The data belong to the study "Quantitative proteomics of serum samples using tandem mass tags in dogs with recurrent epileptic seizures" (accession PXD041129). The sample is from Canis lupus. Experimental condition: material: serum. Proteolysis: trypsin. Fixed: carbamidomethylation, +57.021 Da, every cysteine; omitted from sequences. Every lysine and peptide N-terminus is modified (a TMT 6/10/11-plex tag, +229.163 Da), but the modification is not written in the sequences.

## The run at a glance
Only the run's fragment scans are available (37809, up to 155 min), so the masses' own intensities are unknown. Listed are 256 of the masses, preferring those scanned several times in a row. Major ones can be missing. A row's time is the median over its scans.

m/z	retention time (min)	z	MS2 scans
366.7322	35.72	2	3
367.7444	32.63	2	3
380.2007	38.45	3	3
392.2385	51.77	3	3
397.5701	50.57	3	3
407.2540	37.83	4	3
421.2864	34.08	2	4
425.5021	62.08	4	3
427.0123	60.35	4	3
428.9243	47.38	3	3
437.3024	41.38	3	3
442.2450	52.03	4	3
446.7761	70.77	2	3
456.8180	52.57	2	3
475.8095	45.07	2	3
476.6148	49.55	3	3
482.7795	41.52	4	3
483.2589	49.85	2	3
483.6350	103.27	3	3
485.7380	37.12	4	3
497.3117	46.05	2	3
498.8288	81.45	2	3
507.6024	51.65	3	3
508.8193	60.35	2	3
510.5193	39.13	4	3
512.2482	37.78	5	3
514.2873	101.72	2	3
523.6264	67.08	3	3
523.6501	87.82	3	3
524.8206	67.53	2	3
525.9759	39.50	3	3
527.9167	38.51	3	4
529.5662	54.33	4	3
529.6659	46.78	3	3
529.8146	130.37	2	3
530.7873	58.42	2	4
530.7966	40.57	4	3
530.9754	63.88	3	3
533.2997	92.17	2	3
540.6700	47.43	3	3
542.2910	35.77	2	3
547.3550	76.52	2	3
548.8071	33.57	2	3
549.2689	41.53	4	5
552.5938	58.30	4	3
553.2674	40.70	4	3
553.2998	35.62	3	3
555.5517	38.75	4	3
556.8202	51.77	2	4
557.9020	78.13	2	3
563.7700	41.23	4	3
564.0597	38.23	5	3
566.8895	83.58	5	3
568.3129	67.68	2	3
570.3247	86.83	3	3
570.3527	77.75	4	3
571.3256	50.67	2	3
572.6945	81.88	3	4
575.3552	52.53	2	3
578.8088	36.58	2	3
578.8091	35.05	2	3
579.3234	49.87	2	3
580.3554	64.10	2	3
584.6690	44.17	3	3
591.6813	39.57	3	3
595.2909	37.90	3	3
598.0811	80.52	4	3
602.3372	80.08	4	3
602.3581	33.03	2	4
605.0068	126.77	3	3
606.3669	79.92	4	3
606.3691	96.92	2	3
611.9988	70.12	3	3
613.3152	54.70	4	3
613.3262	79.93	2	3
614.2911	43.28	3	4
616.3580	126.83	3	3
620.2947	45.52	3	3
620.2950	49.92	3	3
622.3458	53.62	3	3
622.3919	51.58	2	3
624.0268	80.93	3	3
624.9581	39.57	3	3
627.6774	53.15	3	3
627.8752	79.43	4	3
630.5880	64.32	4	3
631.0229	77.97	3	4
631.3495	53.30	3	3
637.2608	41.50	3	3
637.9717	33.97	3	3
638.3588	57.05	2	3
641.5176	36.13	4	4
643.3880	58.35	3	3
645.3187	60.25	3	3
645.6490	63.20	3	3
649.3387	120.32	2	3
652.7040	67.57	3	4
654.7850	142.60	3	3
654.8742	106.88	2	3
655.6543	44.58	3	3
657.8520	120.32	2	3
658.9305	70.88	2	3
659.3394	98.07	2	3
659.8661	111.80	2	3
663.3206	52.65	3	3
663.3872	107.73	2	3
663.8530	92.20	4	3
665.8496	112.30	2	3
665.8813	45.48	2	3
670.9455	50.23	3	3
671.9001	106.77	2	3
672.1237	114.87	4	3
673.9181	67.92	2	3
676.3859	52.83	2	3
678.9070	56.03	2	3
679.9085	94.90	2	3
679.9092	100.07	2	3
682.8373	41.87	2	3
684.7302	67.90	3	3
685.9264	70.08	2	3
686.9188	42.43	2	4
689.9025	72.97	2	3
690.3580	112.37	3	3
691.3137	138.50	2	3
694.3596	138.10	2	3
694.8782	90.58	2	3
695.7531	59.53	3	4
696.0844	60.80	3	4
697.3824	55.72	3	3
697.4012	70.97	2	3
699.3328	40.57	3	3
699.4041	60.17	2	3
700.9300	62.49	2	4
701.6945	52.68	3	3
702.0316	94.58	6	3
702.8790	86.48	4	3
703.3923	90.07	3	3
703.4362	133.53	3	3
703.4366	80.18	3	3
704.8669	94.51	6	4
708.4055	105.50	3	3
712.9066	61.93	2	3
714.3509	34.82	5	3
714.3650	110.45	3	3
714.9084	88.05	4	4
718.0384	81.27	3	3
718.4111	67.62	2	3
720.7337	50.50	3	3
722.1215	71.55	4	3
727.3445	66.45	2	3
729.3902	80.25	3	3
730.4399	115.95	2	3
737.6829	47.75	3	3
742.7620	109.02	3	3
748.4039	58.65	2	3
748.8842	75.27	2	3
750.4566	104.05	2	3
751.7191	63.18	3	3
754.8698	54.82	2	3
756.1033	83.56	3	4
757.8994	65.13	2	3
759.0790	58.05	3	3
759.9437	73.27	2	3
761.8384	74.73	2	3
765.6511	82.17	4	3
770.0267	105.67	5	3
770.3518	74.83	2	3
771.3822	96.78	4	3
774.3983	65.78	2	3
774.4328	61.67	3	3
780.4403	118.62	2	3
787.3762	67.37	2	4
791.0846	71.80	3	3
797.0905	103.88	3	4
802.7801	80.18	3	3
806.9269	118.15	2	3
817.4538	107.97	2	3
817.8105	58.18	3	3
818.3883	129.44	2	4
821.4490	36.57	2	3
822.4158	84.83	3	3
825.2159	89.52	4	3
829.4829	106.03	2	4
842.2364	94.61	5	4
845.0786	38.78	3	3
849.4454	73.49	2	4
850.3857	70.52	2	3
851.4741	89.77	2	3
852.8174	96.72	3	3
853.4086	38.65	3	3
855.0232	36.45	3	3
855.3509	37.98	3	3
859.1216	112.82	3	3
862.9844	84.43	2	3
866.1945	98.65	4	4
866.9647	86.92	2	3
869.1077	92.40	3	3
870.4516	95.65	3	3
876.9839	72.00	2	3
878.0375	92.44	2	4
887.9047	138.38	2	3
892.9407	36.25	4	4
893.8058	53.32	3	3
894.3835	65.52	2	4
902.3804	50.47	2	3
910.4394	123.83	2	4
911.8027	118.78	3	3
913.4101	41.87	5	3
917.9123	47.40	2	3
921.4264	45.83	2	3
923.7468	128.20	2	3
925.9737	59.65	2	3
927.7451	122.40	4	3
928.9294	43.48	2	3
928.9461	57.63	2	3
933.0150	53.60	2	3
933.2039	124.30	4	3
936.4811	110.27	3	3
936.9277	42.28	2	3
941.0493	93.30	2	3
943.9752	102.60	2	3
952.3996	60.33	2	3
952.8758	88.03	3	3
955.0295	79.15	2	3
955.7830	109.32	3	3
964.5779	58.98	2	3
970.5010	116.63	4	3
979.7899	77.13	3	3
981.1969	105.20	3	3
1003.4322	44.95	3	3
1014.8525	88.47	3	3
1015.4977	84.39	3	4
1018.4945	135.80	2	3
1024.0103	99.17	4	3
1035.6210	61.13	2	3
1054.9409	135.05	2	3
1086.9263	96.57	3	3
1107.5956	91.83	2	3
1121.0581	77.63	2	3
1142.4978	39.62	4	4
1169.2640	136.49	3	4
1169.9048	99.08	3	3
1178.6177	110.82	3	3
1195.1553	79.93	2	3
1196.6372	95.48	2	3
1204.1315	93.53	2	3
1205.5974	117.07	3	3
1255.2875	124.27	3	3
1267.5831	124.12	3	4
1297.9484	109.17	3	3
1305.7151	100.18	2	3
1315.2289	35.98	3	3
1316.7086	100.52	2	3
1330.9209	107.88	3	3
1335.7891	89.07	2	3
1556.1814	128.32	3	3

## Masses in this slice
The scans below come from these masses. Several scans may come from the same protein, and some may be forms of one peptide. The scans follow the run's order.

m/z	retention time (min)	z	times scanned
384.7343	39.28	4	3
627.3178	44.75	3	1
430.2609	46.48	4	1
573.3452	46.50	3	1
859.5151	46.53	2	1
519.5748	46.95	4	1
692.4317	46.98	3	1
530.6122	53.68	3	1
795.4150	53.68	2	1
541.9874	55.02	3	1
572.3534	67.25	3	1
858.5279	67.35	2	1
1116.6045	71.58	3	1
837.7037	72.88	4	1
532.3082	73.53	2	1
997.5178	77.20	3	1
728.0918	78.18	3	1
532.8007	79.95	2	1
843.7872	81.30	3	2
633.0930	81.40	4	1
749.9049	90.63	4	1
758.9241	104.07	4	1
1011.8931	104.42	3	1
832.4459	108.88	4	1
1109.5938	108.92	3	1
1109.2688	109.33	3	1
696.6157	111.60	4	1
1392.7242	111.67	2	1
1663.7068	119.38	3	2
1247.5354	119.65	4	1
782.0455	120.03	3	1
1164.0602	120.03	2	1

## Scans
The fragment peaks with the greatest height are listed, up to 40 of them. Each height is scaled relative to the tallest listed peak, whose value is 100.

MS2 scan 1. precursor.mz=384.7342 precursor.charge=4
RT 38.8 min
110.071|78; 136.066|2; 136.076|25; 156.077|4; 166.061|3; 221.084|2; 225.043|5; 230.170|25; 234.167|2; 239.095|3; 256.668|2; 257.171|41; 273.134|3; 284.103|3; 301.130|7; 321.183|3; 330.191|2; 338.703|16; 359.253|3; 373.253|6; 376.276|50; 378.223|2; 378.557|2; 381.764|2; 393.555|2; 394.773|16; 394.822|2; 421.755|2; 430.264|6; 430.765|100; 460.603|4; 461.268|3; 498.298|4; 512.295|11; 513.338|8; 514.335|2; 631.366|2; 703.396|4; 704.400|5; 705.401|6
Match: KGTDYHK
Confidence in the match: fairly confident
From: Complement factor B (CFB, A0A8I3NLH3)
Interpreted peaks: y1 376.276, y2 513.338, y2(2+) 257.171, y3(2+) 338.703, b3(2+) 373.253, b4(2+) 430.765, b5(2+) 512.295, y1-17 359.253, y3-17(2+) 330.191, int. YH-28 273.134, int. YH 301.130, immonium H 110.071, immonium Y 136.076, cleaved tag 230.170

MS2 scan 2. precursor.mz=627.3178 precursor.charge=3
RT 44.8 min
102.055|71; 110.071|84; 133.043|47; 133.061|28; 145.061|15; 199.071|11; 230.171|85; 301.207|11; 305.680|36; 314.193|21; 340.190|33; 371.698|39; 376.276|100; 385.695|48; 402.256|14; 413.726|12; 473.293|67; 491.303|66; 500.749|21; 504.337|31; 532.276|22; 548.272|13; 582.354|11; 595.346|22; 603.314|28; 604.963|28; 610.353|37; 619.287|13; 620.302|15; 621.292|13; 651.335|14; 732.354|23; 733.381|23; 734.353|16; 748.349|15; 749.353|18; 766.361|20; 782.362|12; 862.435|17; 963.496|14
Match: TAAHCFTENDQK
Confidence in the match: confident
From: Complement factor B (CFB, A0A8I3NLH3)
Interpreted peaks: y1 376.276, y2 504.337, y6 963.496, b2 402.256, b3 473.293, b4 610.353, b4(2+) 305.680, b5(2+) 385.695, y11-18(2+) 766.361, b7-18(2+) 500.749, a4 582.354, immonium E 102.055, immonium H 110.071, immonium C(cam) 133.043, cleaved tag 230.171

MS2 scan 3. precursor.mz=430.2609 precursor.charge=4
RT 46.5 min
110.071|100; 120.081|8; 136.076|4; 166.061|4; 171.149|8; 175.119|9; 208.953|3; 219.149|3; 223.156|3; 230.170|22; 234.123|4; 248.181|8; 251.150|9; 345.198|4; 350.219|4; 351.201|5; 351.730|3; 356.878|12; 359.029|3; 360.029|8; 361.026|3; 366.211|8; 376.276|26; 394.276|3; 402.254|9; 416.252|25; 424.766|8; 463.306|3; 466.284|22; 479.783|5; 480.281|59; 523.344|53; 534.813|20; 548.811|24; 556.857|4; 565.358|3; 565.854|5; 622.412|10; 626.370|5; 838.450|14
Match: DKEQHVFK
Confidence in the match: confident
From: Complement factor B (CFB, A0A8I3NLH3)
Interpreted peaks: y1 376.276, y2 523.344, y3 622.412, b1 345.198, b2(2+) 351.730, b3(2+) 416.252, b4(2+) 480.281, b5(2+) 548.811, b5(3+) 366.211, immonium H 110.071, immonium F 120.081, cleaved tag 230.170

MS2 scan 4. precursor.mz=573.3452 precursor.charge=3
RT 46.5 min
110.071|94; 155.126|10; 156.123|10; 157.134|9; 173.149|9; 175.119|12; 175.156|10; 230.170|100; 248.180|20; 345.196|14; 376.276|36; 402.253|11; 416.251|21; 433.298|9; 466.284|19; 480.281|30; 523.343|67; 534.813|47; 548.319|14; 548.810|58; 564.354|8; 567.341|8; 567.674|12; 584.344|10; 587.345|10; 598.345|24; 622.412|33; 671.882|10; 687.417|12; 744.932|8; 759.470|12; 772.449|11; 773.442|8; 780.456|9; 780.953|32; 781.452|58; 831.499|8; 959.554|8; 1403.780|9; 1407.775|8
The same neutral mass as scan 3, at another charge and at about the same time. Recurring here: that scan's b1, b3(2+), b4(2+), b5(2+), y1, y2 and y3.
Match: DKEQHVFK
Confidence in the match: confident
From: Complement factor B (CFB, A0A8I3NLH3)
Interpreted peaks: y1 376.276, y2 523.343, y3 622.412, y4 759.470, y7(2+) 687.417, b1 345.196, b3 831.499, b3(2+) 416.251, b4 959.554, b4(2+) 480.281, b5(2+) 548.810, b6(2+) 598.345, b7(2+) 671.882, p-18(3+) 567.341, p-17(3+) 567.674, immonium H 110.071, cleaved tag 230.170

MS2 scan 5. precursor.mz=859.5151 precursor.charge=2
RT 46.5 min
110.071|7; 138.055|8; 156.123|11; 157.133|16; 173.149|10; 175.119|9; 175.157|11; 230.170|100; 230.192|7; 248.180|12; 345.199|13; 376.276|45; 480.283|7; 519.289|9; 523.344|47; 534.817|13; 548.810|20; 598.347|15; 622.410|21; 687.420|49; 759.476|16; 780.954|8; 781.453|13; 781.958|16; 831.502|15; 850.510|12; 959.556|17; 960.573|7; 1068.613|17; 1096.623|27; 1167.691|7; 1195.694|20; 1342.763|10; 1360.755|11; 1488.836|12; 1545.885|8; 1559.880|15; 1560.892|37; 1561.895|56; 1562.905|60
The same neutral mass as scan 3, at another charge and at about the same time. Recurring here: scan 3's b1, b4(2+), b5(2+), y1, y2 and y3.
Match: DKEQHVFK
Confidence in the match: confident
From: Complement factor B (CFB, A0A8I3NLH3)
Interpreted peaks: y1 376.276, y2 523.344, y3 622.410, y4 759.476, y7(2+) 687.420, b1 345.199, b3 831.502, b4 959.556, b4(2+) 480.283, b5 1096.623, b5(2+) 548.810, b6 1195.694, b6(2+) 598.347, b7 1342.763, a6 1167.691, p-18(2+) 850.510, immonium H 110.071, cleaved tag 230.170

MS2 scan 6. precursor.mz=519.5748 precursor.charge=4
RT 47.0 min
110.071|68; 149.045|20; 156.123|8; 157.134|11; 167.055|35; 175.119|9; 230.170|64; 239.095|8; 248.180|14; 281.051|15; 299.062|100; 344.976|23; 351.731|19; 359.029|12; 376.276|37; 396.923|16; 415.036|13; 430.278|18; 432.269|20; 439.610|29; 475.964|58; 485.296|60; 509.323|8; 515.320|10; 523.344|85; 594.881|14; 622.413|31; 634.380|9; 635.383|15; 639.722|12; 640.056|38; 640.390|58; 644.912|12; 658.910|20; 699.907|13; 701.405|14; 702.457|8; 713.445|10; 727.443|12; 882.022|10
Compared with scan 5, this peptide measures about 357.25 Da heavier. Recurring here: scan 5's y1, y2 and y3. Moved by the same mass, divided by the ion's charge: scan 5's b1 to 702.457 (b2 here), b4(2+) to 658.910 (b5(2+) here), b5(2+) to 727.443 (b6(2+) here).
Match: KDKEQHVFK
Confidence in the match: confident
From: Complement factor B (CFB, A0A8I3NLH3)
Interpreted peaks: y1 376.276, y2 523.344, y3 622.413, b2 702.457, b2(2+) 351.731, b4(2+) 594.881, b4(3+) 396.923, b5(2+) 658.910, b5(3+) 439.610, b6(2+) 727.443, b6(3+) 485.296, p-17(4+) 515.320, immonium H 110.071, cleaved tag 230.170

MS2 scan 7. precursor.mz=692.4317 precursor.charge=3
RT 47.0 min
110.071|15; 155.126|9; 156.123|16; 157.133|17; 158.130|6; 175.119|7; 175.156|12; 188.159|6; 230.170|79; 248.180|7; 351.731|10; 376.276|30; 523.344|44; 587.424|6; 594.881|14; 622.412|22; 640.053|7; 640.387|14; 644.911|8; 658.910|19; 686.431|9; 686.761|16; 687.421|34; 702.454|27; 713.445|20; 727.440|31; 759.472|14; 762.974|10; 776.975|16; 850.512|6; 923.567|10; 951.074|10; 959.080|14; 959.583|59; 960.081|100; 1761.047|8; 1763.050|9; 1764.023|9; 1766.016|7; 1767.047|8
The same neutral mass as scan 6, in a different charge state and at about the same time. The peaks in common include that scan's b2, b2(2+), b4(2+), b5(2+), b6(2+), y1, y2 and y3.
Match: KDKEQHVFK
Confidence in the match: confident
From: Complement factor B (CFB, A0A8I3NLH3)
Interpreted peaks: y1 376.276, y2 523.344, y3 622.412, y4 759.472, y7(2+) 687.421, b1 587.424, b2 702.454, b2(2+) 351.731, b4(2+) 594.881, b5(2+) 658.910, b6(2+) 727.440, b7(2+) 776.975, b8(2+) 850.512, p-18(3+) 686.431, p-17(3+) 686.761, immonium H 110.071, cleaved tag 230.170

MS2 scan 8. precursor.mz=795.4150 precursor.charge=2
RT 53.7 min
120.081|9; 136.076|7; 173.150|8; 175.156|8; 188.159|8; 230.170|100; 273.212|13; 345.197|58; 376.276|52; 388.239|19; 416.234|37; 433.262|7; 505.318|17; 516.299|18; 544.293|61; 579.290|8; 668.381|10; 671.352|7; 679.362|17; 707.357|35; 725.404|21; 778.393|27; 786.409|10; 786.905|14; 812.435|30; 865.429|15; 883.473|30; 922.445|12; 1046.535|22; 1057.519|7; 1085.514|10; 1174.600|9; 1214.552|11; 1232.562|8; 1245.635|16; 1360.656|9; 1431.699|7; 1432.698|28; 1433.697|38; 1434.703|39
Match: DAQYASGYEK
Confidence in the match: confident
From: Complement factor B (CFB, A0A8I3NLH3)
Interpreted peaks: y1 376.276, y2 505.318, y3 668.381, y4 725.404, y5 812.435, y6 883.473, y7 1046.535, y8 1174.600, y9 1245.635, b1 345.197, b2 416.234, b3 544.293, b4 707.357, b5 778.393, b6 865.429, b7 922.445, b8 1085.514, b9 1214.552, y8-17(2+) 579.290, a2 388.239, a3 516.299, a4 679.362, a8 1057.519, p-18(2+) 786.409, p-17(2+) 786.905, immonium Y 136.076, cleaved tag 230.170

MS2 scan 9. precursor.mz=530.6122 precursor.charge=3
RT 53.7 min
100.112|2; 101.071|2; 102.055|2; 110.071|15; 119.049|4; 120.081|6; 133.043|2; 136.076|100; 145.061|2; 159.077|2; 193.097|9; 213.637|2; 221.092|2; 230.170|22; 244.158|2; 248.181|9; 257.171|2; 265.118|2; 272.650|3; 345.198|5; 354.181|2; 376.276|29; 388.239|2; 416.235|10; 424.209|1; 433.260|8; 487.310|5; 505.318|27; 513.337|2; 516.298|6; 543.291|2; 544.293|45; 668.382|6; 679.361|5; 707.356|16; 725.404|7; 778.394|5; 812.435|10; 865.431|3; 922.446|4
The same neutral mass as scan 8, in a different charge state and at about the same time. Recurring here: that scan's b5, b6, b7, y1, y2, y3, y4 and y5.
Match: DAQYASGYEK
Confidence in the match: confident
From: Complement factor B (CFB, A0A8I3NLH3)
Interpreted peaks: y1 376.276, y2 505.318, y3 668.382, y4 725.404, y5 812.435, b1 345.198, b2 416.235, b3 544.293, b4 707.356, b5 778.394, b6 865.431, b7 922.446, y2-18 487.310, y2-18(2+) 244.158, a2 388.239, a3 516.298, a4 679.361, int. SG 145.061, int. AS 159.077, int. GY-28 193.097, int. GY 221.092, immonium Q 101.071, immonium E 102.055, immonium Y 136.076, cleaved tag 230.170

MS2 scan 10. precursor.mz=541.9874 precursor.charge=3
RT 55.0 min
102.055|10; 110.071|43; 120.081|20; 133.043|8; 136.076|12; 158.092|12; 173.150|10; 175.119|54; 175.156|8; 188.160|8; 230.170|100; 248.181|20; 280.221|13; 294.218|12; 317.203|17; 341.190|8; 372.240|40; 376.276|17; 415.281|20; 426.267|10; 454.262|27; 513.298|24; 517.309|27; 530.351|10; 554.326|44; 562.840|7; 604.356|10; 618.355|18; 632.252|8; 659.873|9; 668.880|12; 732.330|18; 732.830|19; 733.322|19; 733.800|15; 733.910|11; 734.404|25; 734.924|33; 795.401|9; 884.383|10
Match: KLEYDQTLR
Confidence in the match: confident
From: Complement factor B (CFB, A0A8I3NLH3)
Interpreted peaks: y1 175.119, y4 517.309, y6 795.401, b1(2+) 294.218, b3(2+) 415.281, b5(2+) 554.326, b6(2+) 618.355, b7(2+) 668.880, y1-17 158.092, b7-18(2+) 659.873, immonium E 102.055, immonium Y 136.076, cleaved tag 230.170

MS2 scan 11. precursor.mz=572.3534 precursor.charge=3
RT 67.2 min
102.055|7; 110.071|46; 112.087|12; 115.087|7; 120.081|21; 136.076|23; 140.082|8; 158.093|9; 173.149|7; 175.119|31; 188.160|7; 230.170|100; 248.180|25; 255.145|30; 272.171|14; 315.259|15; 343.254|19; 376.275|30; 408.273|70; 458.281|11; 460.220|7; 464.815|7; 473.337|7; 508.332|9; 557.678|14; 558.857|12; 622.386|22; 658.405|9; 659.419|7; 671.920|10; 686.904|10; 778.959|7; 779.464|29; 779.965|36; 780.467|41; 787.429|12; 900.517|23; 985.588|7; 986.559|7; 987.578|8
Match: IKDISEVVTPR
Confidence in the match: confident
From: Complement factor B (CFB, A0A8I3NLH3)
Interpreted peaks: y1 175.119, y2 272.171, y7 787.429, y8 900.517, y10(2+) 686.904, b1 343.254, b3(2+) 408.273, b4(2+) 464.815, b5(2+) 508.332, b7(2+) 622.386, b8(2+) 671.920, y1-17 158.093, y2-17 255.145, a1 315.259, immonium E 102.055, immonium R-17 112.087, cleaved tag 230.170

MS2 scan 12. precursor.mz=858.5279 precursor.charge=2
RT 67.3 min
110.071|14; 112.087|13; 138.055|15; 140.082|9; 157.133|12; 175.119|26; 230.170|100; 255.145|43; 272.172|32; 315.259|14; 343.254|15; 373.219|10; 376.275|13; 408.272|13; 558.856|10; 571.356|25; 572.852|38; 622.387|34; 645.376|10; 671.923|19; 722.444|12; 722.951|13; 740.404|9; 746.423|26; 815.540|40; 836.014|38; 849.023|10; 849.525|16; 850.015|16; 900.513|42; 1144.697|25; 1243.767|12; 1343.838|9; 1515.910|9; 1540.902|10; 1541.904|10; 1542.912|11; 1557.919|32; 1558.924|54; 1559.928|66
Match: IKDISEVVTPR with an M+1 precursor
Confidence in the match: confident
From: Complement factor B (CFB, A0A8I3NLH3)
Interpreted peaks: y1 175.119, y2 272.172, y3 373.219, y5 571.356, y8 900.513, b1 343.254, b3 815.540, b6 1144.697, b6(2+) 572.852, b7 1243.767, b7(2+) 622.387, b8(2+) 671.923, b9(2+) 722.444, y2-17 255.145, a1 315.259, p-18(2+) 849.023, immonium R-17 112.087, cleaved tag 230.170, b9(2+) 13C 722.951, p-18(2+) 13C 849.525

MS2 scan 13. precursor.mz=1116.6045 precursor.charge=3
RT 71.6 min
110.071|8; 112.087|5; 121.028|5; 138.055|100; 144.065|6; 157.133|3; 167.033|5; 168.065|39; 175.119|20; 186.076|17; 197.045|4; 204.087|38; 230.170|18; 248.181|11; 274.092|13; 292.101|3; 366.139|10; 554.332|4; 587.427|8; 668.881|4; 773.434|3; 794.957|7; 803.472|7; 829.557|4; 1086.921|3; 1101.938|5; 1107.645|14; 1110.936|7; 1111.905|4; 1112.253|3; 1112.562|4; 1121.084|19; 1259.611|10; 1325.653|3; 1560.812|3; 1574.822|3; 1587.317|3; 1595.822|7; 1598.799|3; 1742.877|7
Relative to scan 10, this peptide measures about 1723.85 Da heavier. Shared peaks include that scan's b5(2+), b7(2+) and y1.
Match: KLEYDQTLRPICLPCTQATNQALR
Confidence in the match: fairly confident
From: Complement factor B (CFB, A0A8I3NLH3)
Interpreted peaks: y1 175.119, y7 773.434, y11 1259.611, y15 1742.877, y19(2+) 1121.084, b1 587.427, b3 829.557, b5 1107.645, b5(2+) 554.332, b7(2+) 668.881, b9(2+) 803.472, y19-17(2+) 1112.562, b9-17(2+) 794.957, p-17(3+) 1110.936, immonium R-17 112.087, cleaved tag 230.170

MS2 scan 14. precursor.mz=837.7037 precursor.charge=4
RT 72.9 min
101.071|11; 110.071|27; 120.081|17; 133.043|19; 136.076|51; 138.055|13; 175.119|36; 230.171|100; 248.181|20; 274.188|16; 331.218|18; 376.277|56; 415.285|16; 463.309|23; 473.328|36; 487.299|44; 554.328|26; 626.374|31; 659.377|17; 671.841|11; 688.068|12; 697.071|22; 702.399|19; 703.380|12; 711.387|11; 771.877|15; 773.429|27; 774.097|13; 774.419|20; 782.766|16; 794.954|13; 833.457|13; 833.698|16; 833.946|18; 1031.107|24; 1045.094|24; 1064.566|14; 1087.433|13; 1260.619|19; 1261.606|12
Same neutral mass as scan 13, at another charge. Shared peaks include that scan's b5(2+), y1 and y7.
Match: KLEYDQTLRPICLPCTQATNQALR
Confidence in the match: fairly confident
From: Complement factor B (CFB, A0A8I3NLH3)
Interpreted peaks: y1 175.119, y4 487.299, y6 702.399, y7 773.429, b3(2+) 415.285, b5(2+) 554.328, b12(3+) 659.377, b13(2+) 1045.094, b13(3+) 697.071, b15(3+) 782.766, b9-17(2+) 794.954, p-17(4+) 833.457, immonium Q 101.071, immonium C(cam) 133.043, immonium Y 136.076, cleaved tag 230.171

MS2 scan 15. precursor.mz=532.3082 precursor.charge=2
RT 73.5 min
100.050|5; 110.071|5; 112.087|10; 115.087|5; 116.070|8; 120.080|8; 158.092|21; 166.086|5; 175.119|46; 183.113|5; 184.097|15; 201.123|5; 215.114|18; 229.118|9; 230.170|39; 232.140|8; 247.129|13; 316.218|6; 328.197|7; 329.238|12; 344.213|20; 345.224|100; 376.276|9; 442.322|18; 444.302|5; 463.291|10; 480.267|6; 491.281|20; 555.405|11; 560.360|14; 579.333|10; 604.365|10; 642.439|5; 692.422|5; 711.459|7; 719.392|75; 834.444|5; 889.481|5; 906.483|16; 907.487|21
Match: NFLDIGR
Confidence in the match: confident
From: Complement factor B (CFB, A0A8I3NLH3)
Interpreted peaks: y1 175.119, y2 232.140, y3 345.224, b1 344.213, b2 491.281, b3 604.365, b4 719.392, y1-17 158.092, y2-17 215.114, y3-17 328.197, a1 316.218, a2 463.291, int. LD-28 201.123, int. LD 229.118, immonium R-17 112.087, immonium F 120.080, cleaved tag 230.170

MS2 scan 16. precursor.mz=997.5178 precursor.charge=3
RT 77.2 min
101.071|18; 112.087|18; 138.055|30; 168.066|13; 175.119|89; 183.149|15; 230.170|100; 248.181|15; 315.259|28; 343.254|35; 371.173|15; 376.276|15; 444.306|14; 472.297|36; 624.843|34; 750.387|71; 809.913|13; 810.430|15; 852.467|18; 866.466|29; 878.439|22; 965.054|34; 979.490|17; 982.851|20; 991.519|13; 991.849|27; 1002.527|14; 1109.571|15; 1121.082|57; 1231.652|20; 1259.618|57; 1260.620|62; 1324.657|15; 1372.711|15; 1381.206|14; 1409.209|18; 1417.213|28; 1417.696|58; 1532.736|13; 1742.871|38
Relative to scan 13, this peptide measures about 357.26 Da lighter. The peaks in common include that scan's y1, y11, y15 and y19(2+). Shifted by that mass, divided by the ion's charge: that scan's b3 to 472.297 (b2 here), b5 to 750.387 (b4 here), b9(2+) to 624.843 (b8(2+) here).
Match: LEYDQTLRPICLPCTQATNQALR
Confidence in the match: confident
From: Complement factor B (CFB, A0A8I3NLH3)
Interpreted peaks: y1 175.119, y9 1002.527, y11 1259.618, y12 1372.711, y13 1532.736, y15 1742.871, y19(2+) 1121.082, y22(2+) 1324.657, b1 343.254, b2 472.297, b4 750.387, b5 878.439, b6 979.490, b8(2+) 624.843, b11(2+) 809.913, b12(2+) 866.466, b16(2+) 1109.571, b8-17 1231.652, a1 315.259, a2 444.306, p-18(3+) 991.519, p-17(3+) 991.849, int. PIC 371.173, immonium Q 101.071, immonium R-17 112.087, cleaved tag 230.170, y11 13C 1260.620

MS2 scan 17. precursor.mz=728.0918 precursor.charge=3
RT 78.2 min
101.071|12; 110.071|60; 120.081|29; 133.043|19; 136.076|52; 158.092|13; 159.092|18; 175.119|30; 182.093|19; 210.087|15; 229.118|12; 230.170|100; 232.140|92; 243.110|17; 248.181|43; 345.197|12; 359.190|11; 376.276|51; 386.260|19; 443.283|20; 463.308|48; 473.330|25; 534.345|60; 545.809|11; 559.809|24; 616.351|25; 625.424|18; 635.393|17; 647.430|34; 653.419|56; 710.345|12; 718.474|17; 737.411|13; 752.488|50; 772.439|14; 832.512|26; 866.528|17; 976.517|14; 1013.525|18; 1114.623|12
Match: GVGPLVNQENINALASK
Confidence in the match: confident
From: Complement factor B (CFB, A0A8I3NLH3)
Interpreted peaks: y1 376.276, y2 463.308, y3 534.345, y4 647.430, y6 832.512, b2 386.260, b3 443.283, b5 653.419, b6 752.488, b7 866.528, a5 625.424, immonium Q 101.071, cleaved tag 230.170

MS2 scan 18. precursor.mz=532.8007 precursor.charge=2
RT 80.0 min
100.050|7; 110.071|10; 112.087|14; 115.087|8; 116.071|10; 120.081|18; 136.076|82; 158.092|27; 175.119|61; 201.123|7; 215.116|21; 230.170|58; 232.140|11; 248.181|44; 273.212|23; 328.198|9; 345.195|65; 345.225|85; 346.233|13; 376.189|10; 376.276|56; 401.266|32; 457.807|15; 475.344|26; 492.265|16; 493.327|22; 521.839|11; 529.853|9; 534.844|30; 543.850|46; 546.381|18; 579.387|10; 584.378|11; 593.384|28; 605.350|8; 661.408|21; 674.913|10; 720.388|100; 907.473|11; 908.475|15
Relative to scan 15, this peptide measures about 0.98 Da heavier. Shared peaks include scan 15's y1, y2 and y3. Shifted by that mass: scan 15's b1 to 345.195, b2 to 492.265, b3 to 605.350.
Match: N[Deamidated]FLDIGR
Confidence in the match: confident
From: Complement factor B (CFB, A0A8I3NLH3)
Interpreted peaks: y1 175.119, y2 232.140, y3 345.225, b1 345.195, b2 492.265, b3 605.350, y1-17 158.092, y2-17 215.116, y3-17 328.198, int. FLD 376.189, immonium R-17 112.087, immonium F 120.081, cleaved tag 230.170

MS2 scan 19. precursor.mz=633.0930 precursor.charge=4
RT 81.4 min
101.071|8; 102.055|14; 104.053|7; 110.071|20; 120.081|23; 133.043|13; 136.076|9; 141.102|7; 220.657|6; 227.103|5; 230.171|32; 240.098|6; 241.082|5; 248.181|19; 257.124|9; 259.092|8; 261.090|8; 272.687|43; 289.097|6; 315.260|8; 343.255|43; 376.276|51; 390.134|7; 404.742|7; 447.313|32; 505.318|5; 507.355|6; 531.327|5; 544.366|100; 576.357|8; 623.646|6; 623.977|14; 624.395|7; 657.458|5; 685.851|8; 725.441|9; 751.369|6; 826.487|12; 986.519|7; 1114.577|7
Match: LPPSTTCQQQMEELLPAK
Confidence in the match: confident
From: Complement factor B (CFB, A0A8I3NLH3)
Interpreted peaks: y1 376.276, y2 447.313, y3 544.366, y3(2+) 272.687, b1 343.255, b4 624.395, b5 725.441, b6 826.487, b7 986.519, b8 1114.577, a1 315.260, int. EE-18 241.082, int. QQ 257.124, int. EE 259.092, int. ME 261.090, int. CQ 289.097, int. MEE 390.134, immonium Q 101.071, immonium E 102.055, immonium M 104.053, immonium C(cam) 133.043, cleaved tag 230.171

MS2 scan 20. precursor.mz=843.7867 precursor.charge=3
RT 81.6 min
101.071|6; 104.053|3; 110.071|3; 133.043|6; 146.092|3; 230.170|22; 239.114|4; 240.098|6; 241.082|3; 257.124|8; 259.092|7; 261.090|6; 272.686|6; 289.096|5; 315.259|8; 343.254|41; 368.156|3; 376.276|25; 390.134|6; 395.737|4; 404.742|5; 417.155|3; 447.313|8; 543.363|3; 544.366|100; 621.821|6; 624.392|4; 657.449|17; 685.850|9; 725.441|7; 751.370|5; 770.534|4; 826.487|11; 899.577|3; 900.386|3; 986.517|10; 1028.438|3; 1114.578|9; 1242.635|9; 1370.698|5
The same neutral mass as scan 19, at another charge and at about the same time. Recurring here: scan 19's b5, b6, b7, b8, y1, y2, y3 and y3(2+).
Match: LPPSTTCQQQMEELLPAK
Confidence in the match: confident
From: Complement factor B (CFB, A0A8I3NLH3)
Interpreted peaks: y1 376.276, y2 447.313, y3 544.366, y3(2+) 272.686, y4 657.449, y5 770.534, y6 899.577, b1 343.254, b4 624.392, b5 725.441, b6 826.487, b7 986.517, b8 1114.578, b9 1242.635, b10 1370.698, a1 315.259, int. EE-18 241.082, int. QQ 257.124, int. EE 259.092, int. ME 261.090, int. CQ 289.096, int. MEE 390.134, int. CQQ 417.155, immonium Q 101.071, immonium M 104.053, immonium C(cam) 133.043, cleaved tag 230.170

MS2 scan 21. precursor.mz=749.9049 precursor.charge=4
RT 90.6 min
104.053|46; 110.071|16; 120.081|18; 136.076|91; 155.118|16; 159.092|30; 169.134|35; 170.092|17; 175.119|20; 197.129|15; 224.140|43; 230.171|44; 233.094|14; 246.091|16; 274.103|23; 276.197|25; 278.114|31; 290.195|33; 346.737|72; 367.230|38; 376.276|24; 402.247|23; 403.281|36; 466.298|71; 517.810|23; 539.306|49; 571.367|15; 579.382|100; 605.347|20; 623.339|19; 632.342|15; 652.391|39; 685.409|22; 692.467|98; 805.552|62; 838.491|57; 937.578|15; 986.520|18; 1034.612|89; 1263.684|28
Match: HVIILMTDGLYNMGGDPVSVIHNIR with an M+3 precursor
Confidence in the match: fairly confident
From: Complement factor B (CFB, A0A8I3NLH3)
Interpreted peaks: y1 175.119, y3 402.247, y4 539.306, y5 652.391, y7 838.491, y9 1034.612, y9(2+) 517.810, y12 1263.684, y12(2+) 632.342, b1 367.230, b2 466.298, b3 579.382, b3(2+) 290.195, b4 692.467, b4(2+) 346.737, b5 805.552, b5(2+) 403.281, b9(2+) 605.347, y12-18(2+) 623.339, int. PV-28 169.134, int. PV 197.129, int. MT 233.094, int. NM 246.091, int. TDG 274.103, int. YN 278.114, immonium M 104.053, immonium H 110.071, immonium Y 136.076, cleaved tag 230.171

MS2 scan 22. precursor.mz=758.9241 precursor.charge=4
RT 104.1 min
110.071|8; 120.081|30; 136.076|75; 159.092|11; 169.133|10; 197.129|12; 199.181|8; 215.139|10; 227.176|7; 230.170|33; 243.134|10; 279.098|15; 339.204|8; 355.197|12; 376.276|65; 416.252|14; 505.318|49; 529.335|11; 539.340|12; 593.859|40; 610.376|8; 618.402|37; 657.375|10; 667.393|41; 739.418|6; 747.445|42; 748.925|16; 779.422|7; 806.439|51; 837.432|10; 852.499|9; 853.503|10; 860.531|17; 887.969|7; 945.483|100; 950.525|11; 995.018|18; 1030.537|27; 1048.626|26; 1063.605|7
Match: EKDILEFYDYDVALIELEK
Confidence in the match: confident
From: Complement factor B (CFB, A0A8I3NLH3)
Interpreted peaks: y1 376.276, y2 505.318, y3 618.402, y4 747.445, y5 860.531, b3(2+) 416.252, b5(2+) 529.335, b6(2+) 593.859, b7(2+) 667.393, b8(2+) 748.925, b9(2+) 806.439, b10(2+) 887.969, b11(2+) 945.483, b12(2+) 995.018, b13(2+) 1030.537, int. IL-28 199.181, int. LE-28 215.139, int. IL 227.176, int. LE 243.134, int. YD 279.098, immonium F 120.081, immonium Y 136.076, cleaved tag 230.170

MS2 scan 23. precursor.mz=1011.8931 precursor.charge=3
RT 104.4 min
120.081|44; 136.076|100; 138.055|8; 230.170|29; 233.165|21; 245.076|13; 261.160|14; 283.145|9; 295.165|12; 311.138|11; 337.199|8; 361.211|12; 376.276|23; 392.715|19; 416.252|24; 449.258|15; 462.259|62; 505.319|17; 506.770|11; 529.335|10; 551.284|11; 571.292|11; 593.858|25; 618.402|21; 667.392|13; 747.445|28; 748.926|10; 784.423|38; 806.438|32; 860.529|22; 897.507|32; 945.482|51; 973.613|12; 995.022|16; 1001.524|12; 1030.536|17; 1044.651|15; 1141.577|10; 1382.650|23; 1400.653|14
Match: EKDILEFYDYDVALIELEK with an M+1 precursor
Confidence in the match: confident
From: Complement factor B (CFB, A0A8I3NLH3)
Interpreted peaks: y1 376.276, y2 505.319, y3 618.402, y4 747.445, y5 860.529, y6 973.613, y7 1044.651, b3(2+) 416.252, b5(2+) 529.335, b6(2+) 593.858, b7(2+) 667.392, b8(2+) 748.926, b9(2+) 806.438, b11(2+) 945.482, b12(2+) 995.022, b13(2+) 1030.536, int. FY-28 283.145, int. FY 311.138, immonium F 120.081, immonium Y 136.076, cleaved tag 230.170

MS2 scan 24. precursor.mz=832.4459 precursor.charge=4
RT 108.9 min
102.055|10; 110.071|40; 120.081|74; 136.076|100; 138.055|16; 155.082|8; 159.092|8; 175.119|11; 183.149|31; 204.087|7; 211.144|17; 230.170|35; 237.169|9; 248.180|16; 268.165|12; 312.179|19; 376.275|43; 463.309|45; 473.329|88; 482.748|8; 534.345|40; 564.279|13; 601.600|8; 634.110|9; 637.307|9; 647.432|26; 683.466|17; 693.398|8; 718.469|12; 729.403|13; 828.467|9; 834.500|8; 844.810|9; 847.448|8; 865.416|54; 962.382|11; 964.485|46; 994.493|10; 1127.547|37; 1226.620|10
Match: EDYLDVYVFGVGPLVNQEN[Deamidated]INALASK
Confidence in the match: doubtful
Alternative assignments: EDYLDVYVFGVGPLVN[Deamidated]QENINALASK (doubtful); EDYLDVYVFGVGPLVNQENIN[Deamidated]ALASK (doubtful); EDYLDVYVFGVGPLVNQENINALASK with an M+1 precursor (doubtful)
From: Complement factor B (CFB, A0A8I3NLH3), if the peptide is right
Interpreted peaks for the leading candidate: y1 376.275, y2 463.309, y3 534.345, y4 647.432, y5 718.469, b3 637.307, b5 865.416, b6 964.485, b7 1127.547, b8 1226.620, int. GP 155.082, int. PL-28 183.149, int. PL 211.144, int. GPL 268.165, immonium E 102.055, immonium F 120.081, immonium Y 136.076, cleaved tag 230.170

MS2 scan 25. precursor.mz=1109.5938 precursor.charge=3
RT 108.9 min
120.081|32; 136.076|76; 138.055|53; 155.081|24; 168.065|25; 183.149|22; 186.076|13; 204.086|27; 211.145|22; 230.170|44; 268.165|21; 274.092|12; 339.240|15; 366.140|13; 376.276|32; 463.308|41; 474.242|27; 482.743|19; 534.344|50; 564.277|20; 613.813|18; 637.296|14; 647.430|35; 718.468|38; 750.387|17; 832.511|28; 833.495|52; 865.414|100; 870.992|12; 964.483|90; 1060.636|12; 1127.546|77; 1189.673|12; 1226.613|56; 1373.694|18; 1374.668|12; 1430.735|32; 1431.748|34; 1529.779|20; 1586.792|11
Compared with scan 17, the neutral mass is about 1144.51 Da heavier. Recurring here: scan 17's y1, y2, y3 and y4.
Match: EDYLDVYVFGVGPLVNQENIN[Deamidated]ALASK
Confidence in the match: leaning
Alternative assignments: EDYLDVYVFGVGPLVNQEN[Deamidated]INALASK (doubtful)
From: Complement factor B (CFB, A0A8I3NLH3)
Interpreted peaks for the leading candidate: y1 376.276, y2 463.308, y3 534.344, y4 647.430, y5 718.468, y6 833.495, y8 1060.636, y9 1189.673, y11 1431.748, y14(2+) 870.992, b2 474.242, b3 637.296, b4 750.387, b5 865.414, b6 964.483, b7 1127.546, b8 1226.613, b9 1373.694, b11 1529.779, b12 1586.792, int. GP 155.081, int. PL-28 183.149, int. PL 211.145, int. GPL 268.165, immonium F 120.081, immonium Y 136.076, cleaved tag 230.170

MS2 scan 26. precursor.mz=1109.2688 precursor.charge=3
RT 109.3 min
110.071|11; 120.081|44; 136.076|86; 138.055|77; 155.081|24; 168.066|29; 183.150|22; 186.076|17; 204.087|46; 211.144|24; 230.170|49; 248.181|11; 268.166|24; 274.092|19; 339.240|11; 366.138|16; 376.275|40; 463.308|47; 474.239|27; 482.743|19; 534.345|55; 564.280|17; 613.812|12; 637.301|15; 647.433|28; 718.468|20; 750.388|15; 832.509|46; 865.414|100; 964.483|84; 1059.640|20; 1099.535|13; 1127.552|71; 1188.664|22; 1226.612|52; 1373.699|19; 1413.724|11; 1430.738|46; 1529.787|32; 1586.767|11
Against scan 17, this peptide measures about 1143.53 Da heavier. The peaks in common include scan 17's y1, y2, y3, y4 and y6. Moved by the same mass: scan 17's b2 to 1529.787 (b11 here).
Match: EDYLDVYVFGVGPLVNQENINALASK
Confidence in the match: fairly confident
From: Complement factor B (CFB, A0A8I3NLH3)
Interpreted peaks: y1 376.275, y2 463.308, y3 534.345, y4 647.433, y5 718.468, y6 832.509, y8 1059.640, y9 1188.664, b2 474.239, b3 637.301, b4 750.388, b5 865.414, b6 964.483, b7 1127.552, b8 1226.612, b9 1373.699, b11 1529.787, int. GP 155.081, int. PL-28 183.150, int. PL 211.144, int. GPL 268.166, immonium F 120.081, immonium Y 136.076, cleaved tag 230.170

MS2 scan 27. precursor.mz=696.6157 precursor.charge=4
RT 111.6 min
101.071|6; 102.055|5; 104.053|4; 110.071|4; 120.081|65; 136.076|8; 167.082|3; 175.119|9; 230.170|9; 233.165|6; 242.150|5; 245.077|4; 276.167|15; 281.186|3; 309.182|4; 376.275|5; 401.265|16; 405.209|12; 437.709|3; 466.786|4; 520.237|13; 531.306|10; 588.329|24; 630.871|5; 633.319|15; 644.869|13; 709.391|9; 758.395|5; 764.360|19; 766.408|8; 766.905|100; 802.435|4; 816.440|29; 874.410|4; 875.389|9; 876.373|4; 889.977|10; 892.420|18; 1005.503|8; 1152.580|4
Match: VKDMENLEDVFIQMLDETR
Confidence in the match: confident
From: Complement factor B (CFB, A0A8I3NLH3)
Interpreted peaks: y1 175.119, y2 276.167, y3 405.209, y4 520.237, y5 633.319, y6 764.360, y7 892.420, y8 1005.503, y9 1152.580, b3(2+) 401.265, b4(2+) 466.786, b5(2+) 531.306, b6(2+) 588.329, b7(2+) 644.869, b8(2+) 709.391, b9(2+) 766.905, b10(2+) 816.440, b11(2+) 889.977, y7-18 874.410, y7-17 875.389, y7-18(2+) 437.709, b9-17(2+) 758.395, int. IQ 242.150, int. ED 245.077, immonium Q 101.071, immonium E 102.055, immonium M 104.053, immonium F 120.081, cleaved tag 230.170

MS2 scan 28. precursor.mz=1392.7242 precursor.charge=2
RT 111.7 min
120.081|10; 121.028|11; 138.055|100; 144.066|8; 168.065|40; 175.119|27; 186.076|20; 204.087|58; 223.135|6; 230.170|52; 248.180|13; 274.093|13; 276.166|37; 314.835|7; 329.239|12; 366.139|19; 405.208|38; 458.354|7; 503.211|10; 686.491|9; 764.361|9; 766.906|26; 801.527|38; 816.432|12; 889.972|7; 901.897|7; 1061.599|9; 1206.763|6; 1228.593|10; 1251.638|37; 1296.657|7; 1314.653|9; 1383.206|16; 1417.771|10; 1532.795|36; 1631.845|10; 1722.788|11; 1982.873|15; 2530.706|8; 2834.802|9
Match: VKDMENLEDVFIQMLDETR with an M+1 precursor
Confidence in the match: confident
From: Complement factor B (CFB, A0A8I3NLH3)
Interpreted peaks: y1 175.119, y2 276.166, y3 405.208, y6 764.361, y10 1251.638, b1 329.239, b2 686.491, b3 801.527, b5 1061.599, b8 1417.771, b9 1532.795, b9(2+) 766.906, b10 1631.845, b10(2+) 816.432, b11(2+) 889.972, y4-17 503.211, b18-17(2+) 1296.657, p-18(2+) 1383.206, immonium F 120.081, cleaved tag 230.170

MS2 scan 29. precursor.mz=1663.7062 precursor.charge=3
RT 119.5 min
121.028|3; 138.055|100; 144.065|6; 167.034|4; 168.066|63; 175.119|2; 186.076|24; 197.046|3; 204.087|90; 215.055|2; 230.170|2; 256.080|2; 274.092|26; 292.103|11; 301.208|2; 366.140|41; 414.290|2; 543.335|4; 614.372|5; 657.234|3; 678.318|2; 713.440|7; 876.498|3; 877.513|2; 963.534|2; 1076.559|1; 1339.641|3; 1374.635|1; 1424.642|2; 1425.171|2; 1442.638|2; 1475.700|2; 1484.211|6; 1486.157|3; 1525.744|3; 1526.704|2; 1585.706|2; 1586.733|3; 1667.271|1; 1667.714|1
Match: unassigned

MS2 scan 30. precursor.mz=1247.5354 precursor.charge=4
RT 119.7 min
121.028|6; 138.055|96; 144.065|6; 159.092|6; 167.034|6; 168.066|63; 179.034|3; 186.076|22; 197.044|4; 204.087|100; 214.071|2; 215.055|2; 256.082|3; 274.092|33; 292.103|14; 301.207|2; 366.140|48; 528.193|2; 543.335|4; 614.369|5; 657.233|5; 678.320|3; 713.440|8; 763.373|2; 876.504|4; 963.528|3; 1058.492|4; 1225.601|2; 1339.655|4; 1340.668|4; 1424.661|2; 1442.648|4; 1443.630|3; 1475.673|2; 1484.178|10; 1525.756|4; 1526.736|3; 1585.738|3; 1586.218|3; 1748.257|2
Match: ALEAVYSMMNWPGETPPADWNR plus an N-glycan near 2223 Da; its composition is open
Confidence in the match: fairly confident
From: Complement factor B (CFB, A0A8I3NLH3)
Interpreted peaks: b1 301.207, b3 543.335, b4 614.369, b5 713.440, b6 876.504, b7 963.528, b9 1225.601, b10 1339.655, b11 1525.756, HexNAc fragment 138.055, HexNAc fragment 144.065, HexNAc-2H2O 168.066, HexNAc-H2O 186.076, HexNAc 204.087, HexHexNAc 366.140, Hex2HexNAc 528.193, Y1(2+) 1484.178, Y2(2+) 1585.738, immonium W 159.092, b10 13C 1340.668

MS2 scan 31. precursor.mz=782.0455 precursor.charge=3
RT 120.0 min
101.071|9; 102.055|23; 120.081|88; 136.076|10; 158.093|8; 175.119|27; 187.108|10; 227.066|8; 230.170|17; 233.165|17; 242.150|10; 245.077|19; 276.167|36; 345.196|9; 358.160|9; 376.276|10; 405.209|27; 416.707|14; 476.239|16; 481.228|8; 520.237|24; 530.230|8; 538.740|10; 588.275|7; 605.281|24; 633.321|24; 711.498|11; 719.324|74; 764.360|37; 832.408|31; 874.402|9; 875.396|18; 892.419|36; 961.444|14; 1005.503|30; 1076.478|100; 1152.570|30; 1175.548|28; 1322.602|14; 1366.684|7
Match: DMENLEDVFIQM[Oxidation]LDETR with an M+1 precursor
Confidence in the match: fairly confident
From: Complement factor B (CFB, A0A8I3NLH3)
Interpreted peaks: y1 175.119, y2 276.167, y3 405.209, y4 520.237, y5 633.321, b1 345.196, b2 476.239, b3 605.281, b4 719.324, b5 832.408, b6 961.444, b7 1076.478, b8 1175.548, y1-17 158.093, int. ED-18 227.066, int. IQ 242.150, int. ED 245.077, int. LED 358.160, immonium Q 101.071, immonium E 102.055, immonium F 120.081, cleaved tag 230.170

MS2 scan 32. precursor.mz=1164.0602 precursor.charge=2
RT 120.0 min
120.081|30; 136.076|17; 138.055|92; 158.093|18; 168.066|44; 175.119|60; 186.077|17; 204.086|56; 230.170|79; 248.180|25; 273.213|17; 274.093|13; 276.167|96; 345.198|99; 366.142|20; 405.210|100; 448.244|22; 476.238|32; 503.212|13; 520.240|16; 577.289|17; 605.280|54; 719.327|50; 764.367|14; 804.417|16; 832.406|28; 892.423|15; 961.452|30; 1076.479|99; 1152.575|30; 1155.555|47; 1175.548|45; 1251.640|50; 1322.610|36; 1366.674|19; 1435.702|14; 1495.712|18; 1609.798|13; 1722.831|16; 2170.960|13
Against scan 27, this peptide measures about 456.33 Da lighter. Shared peaks include that scan's y1, y2, y3, y4, y6, y7 and y9.
Match: DMENLEDVFIQMLDETR
Confidence in the match: confident
From: Complement factor B (CFB, A0A8I3NLH3)
Interpreted peaks: y1 175.119, y2 276.167, y3 405.210, y4 520.240, y6 764.367, y7 892.423, y9 1152.575, y10 1251.640, y11 1366.674, y12 1495.712, y14 1722.831, b1 345.198, b2 476.238, b3 605.280, b4 719.327, b5 832.406, b6 961.452, b7 1076.479, b8 1175.548, b9 1322.610, b10 1435.702, y1-17 158.093, y4-17 503.212, a2 448.244, a3 577.289, a5 804.417, p-17(2+) 1155.555, immonium F 120.081, cleaved tag 230.170

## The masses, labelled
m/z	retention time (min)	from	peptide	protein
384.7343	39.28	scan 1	KGTDYHK	CFB
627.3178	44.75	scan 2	TAAHCFTENDQK	CFB
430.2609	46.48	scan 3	DKEQHVFK	CFB
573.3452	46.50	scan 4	DKEQHVFK	CFB
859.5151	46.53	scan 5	DKEQHVFK	CFB
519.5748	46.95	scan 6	KDKEQHVFK	CFB
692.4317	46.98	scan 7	KDKEQHVFK	CFB
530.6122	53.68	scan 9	DAQYASGYEK	CFB
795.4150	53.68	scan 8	DAQYASGYEK	CFB
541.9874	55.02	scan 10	KLEYDQTLR	CFB
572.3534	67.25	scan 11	IKDISEVVTPR	CFB
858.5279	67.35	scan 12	IKDISEVVTPR with an M+1 precursor	CFB
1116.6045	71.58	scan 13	KLEYDQTLRPICLPCTQATNQALR	CFB
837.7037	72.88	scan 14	KLEYDQTLRPICLPCTQATNQALR	CFB
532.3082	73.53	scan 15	NFLDIGR	CFB
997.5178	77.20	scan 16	LEYDQTLRPICLPCTQATNQALR	CFB
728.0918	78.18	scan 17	GVGPLVNQENINALASK	CFB
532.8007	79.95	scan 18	N[Deamidated]FLDIGR	CFB
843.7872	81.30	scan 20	LPPSTTCQQQMEELLPAK	CFB
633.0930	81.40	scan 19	LPPSTTCQQQMEELLPAK	CFB
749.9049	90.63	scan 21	HVIILMTDGLYNMGGDPVSVIHNIR with an M+3 precursor	CFB
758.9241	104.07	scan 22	EKDILEFYDYDVALIELEK	CFB
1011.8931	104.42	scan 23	EKDILEFYDYDVALIELEK with an M+1 precursor	CFB
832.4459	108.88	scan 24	EDYLDVYVFGVGPLVNQEN[Deamidated]INALASK (only a guess)	CFB, if the peptide is right
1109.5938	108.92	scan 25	EDYLDVYVFGVGPLVNQENIN[Deamidated]ALASK (site uncertain)	CFB
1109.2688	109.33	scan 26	EDYLDVYVFGVGPLVNQENINALASK	CFB
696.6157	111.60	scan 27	VKDMENLEDVFIQMLDETR	CFB
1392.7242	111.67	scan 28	VKDMENLEDVFIQMLDETR with an M+1 precursor	CFB
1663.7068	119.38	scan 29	no label	-
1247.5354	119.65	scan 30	ALEAVYSMMNWPGETPPADWNR with an N-glycan of about 2223 Da, composition not settled	CFB
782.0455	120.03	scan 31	DMENLEDVFIQM[Oxidation]LDETR with an M+1 precursor	CFB
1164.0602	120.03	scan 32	DMENLEDVFIQMLDETR	CFB

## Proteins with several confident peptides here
- Scans 1, 2, 3, 4, 5, 6, 7, 8, 9, 10, 11, 12, 13, 14, 15, 16, 17, 18, 19, 20, 21, 22, 23, 25, 26, 27, 28, 30, 31 and 32: 18 peptides of Complement factor B (CFB, A0A8I3NLH3). These scans cover residues 358-379, 382-413, 420-473, 486-492, 523-534, 565-625 and 662-682 of its 767 residues. Scan 24 may belong here too.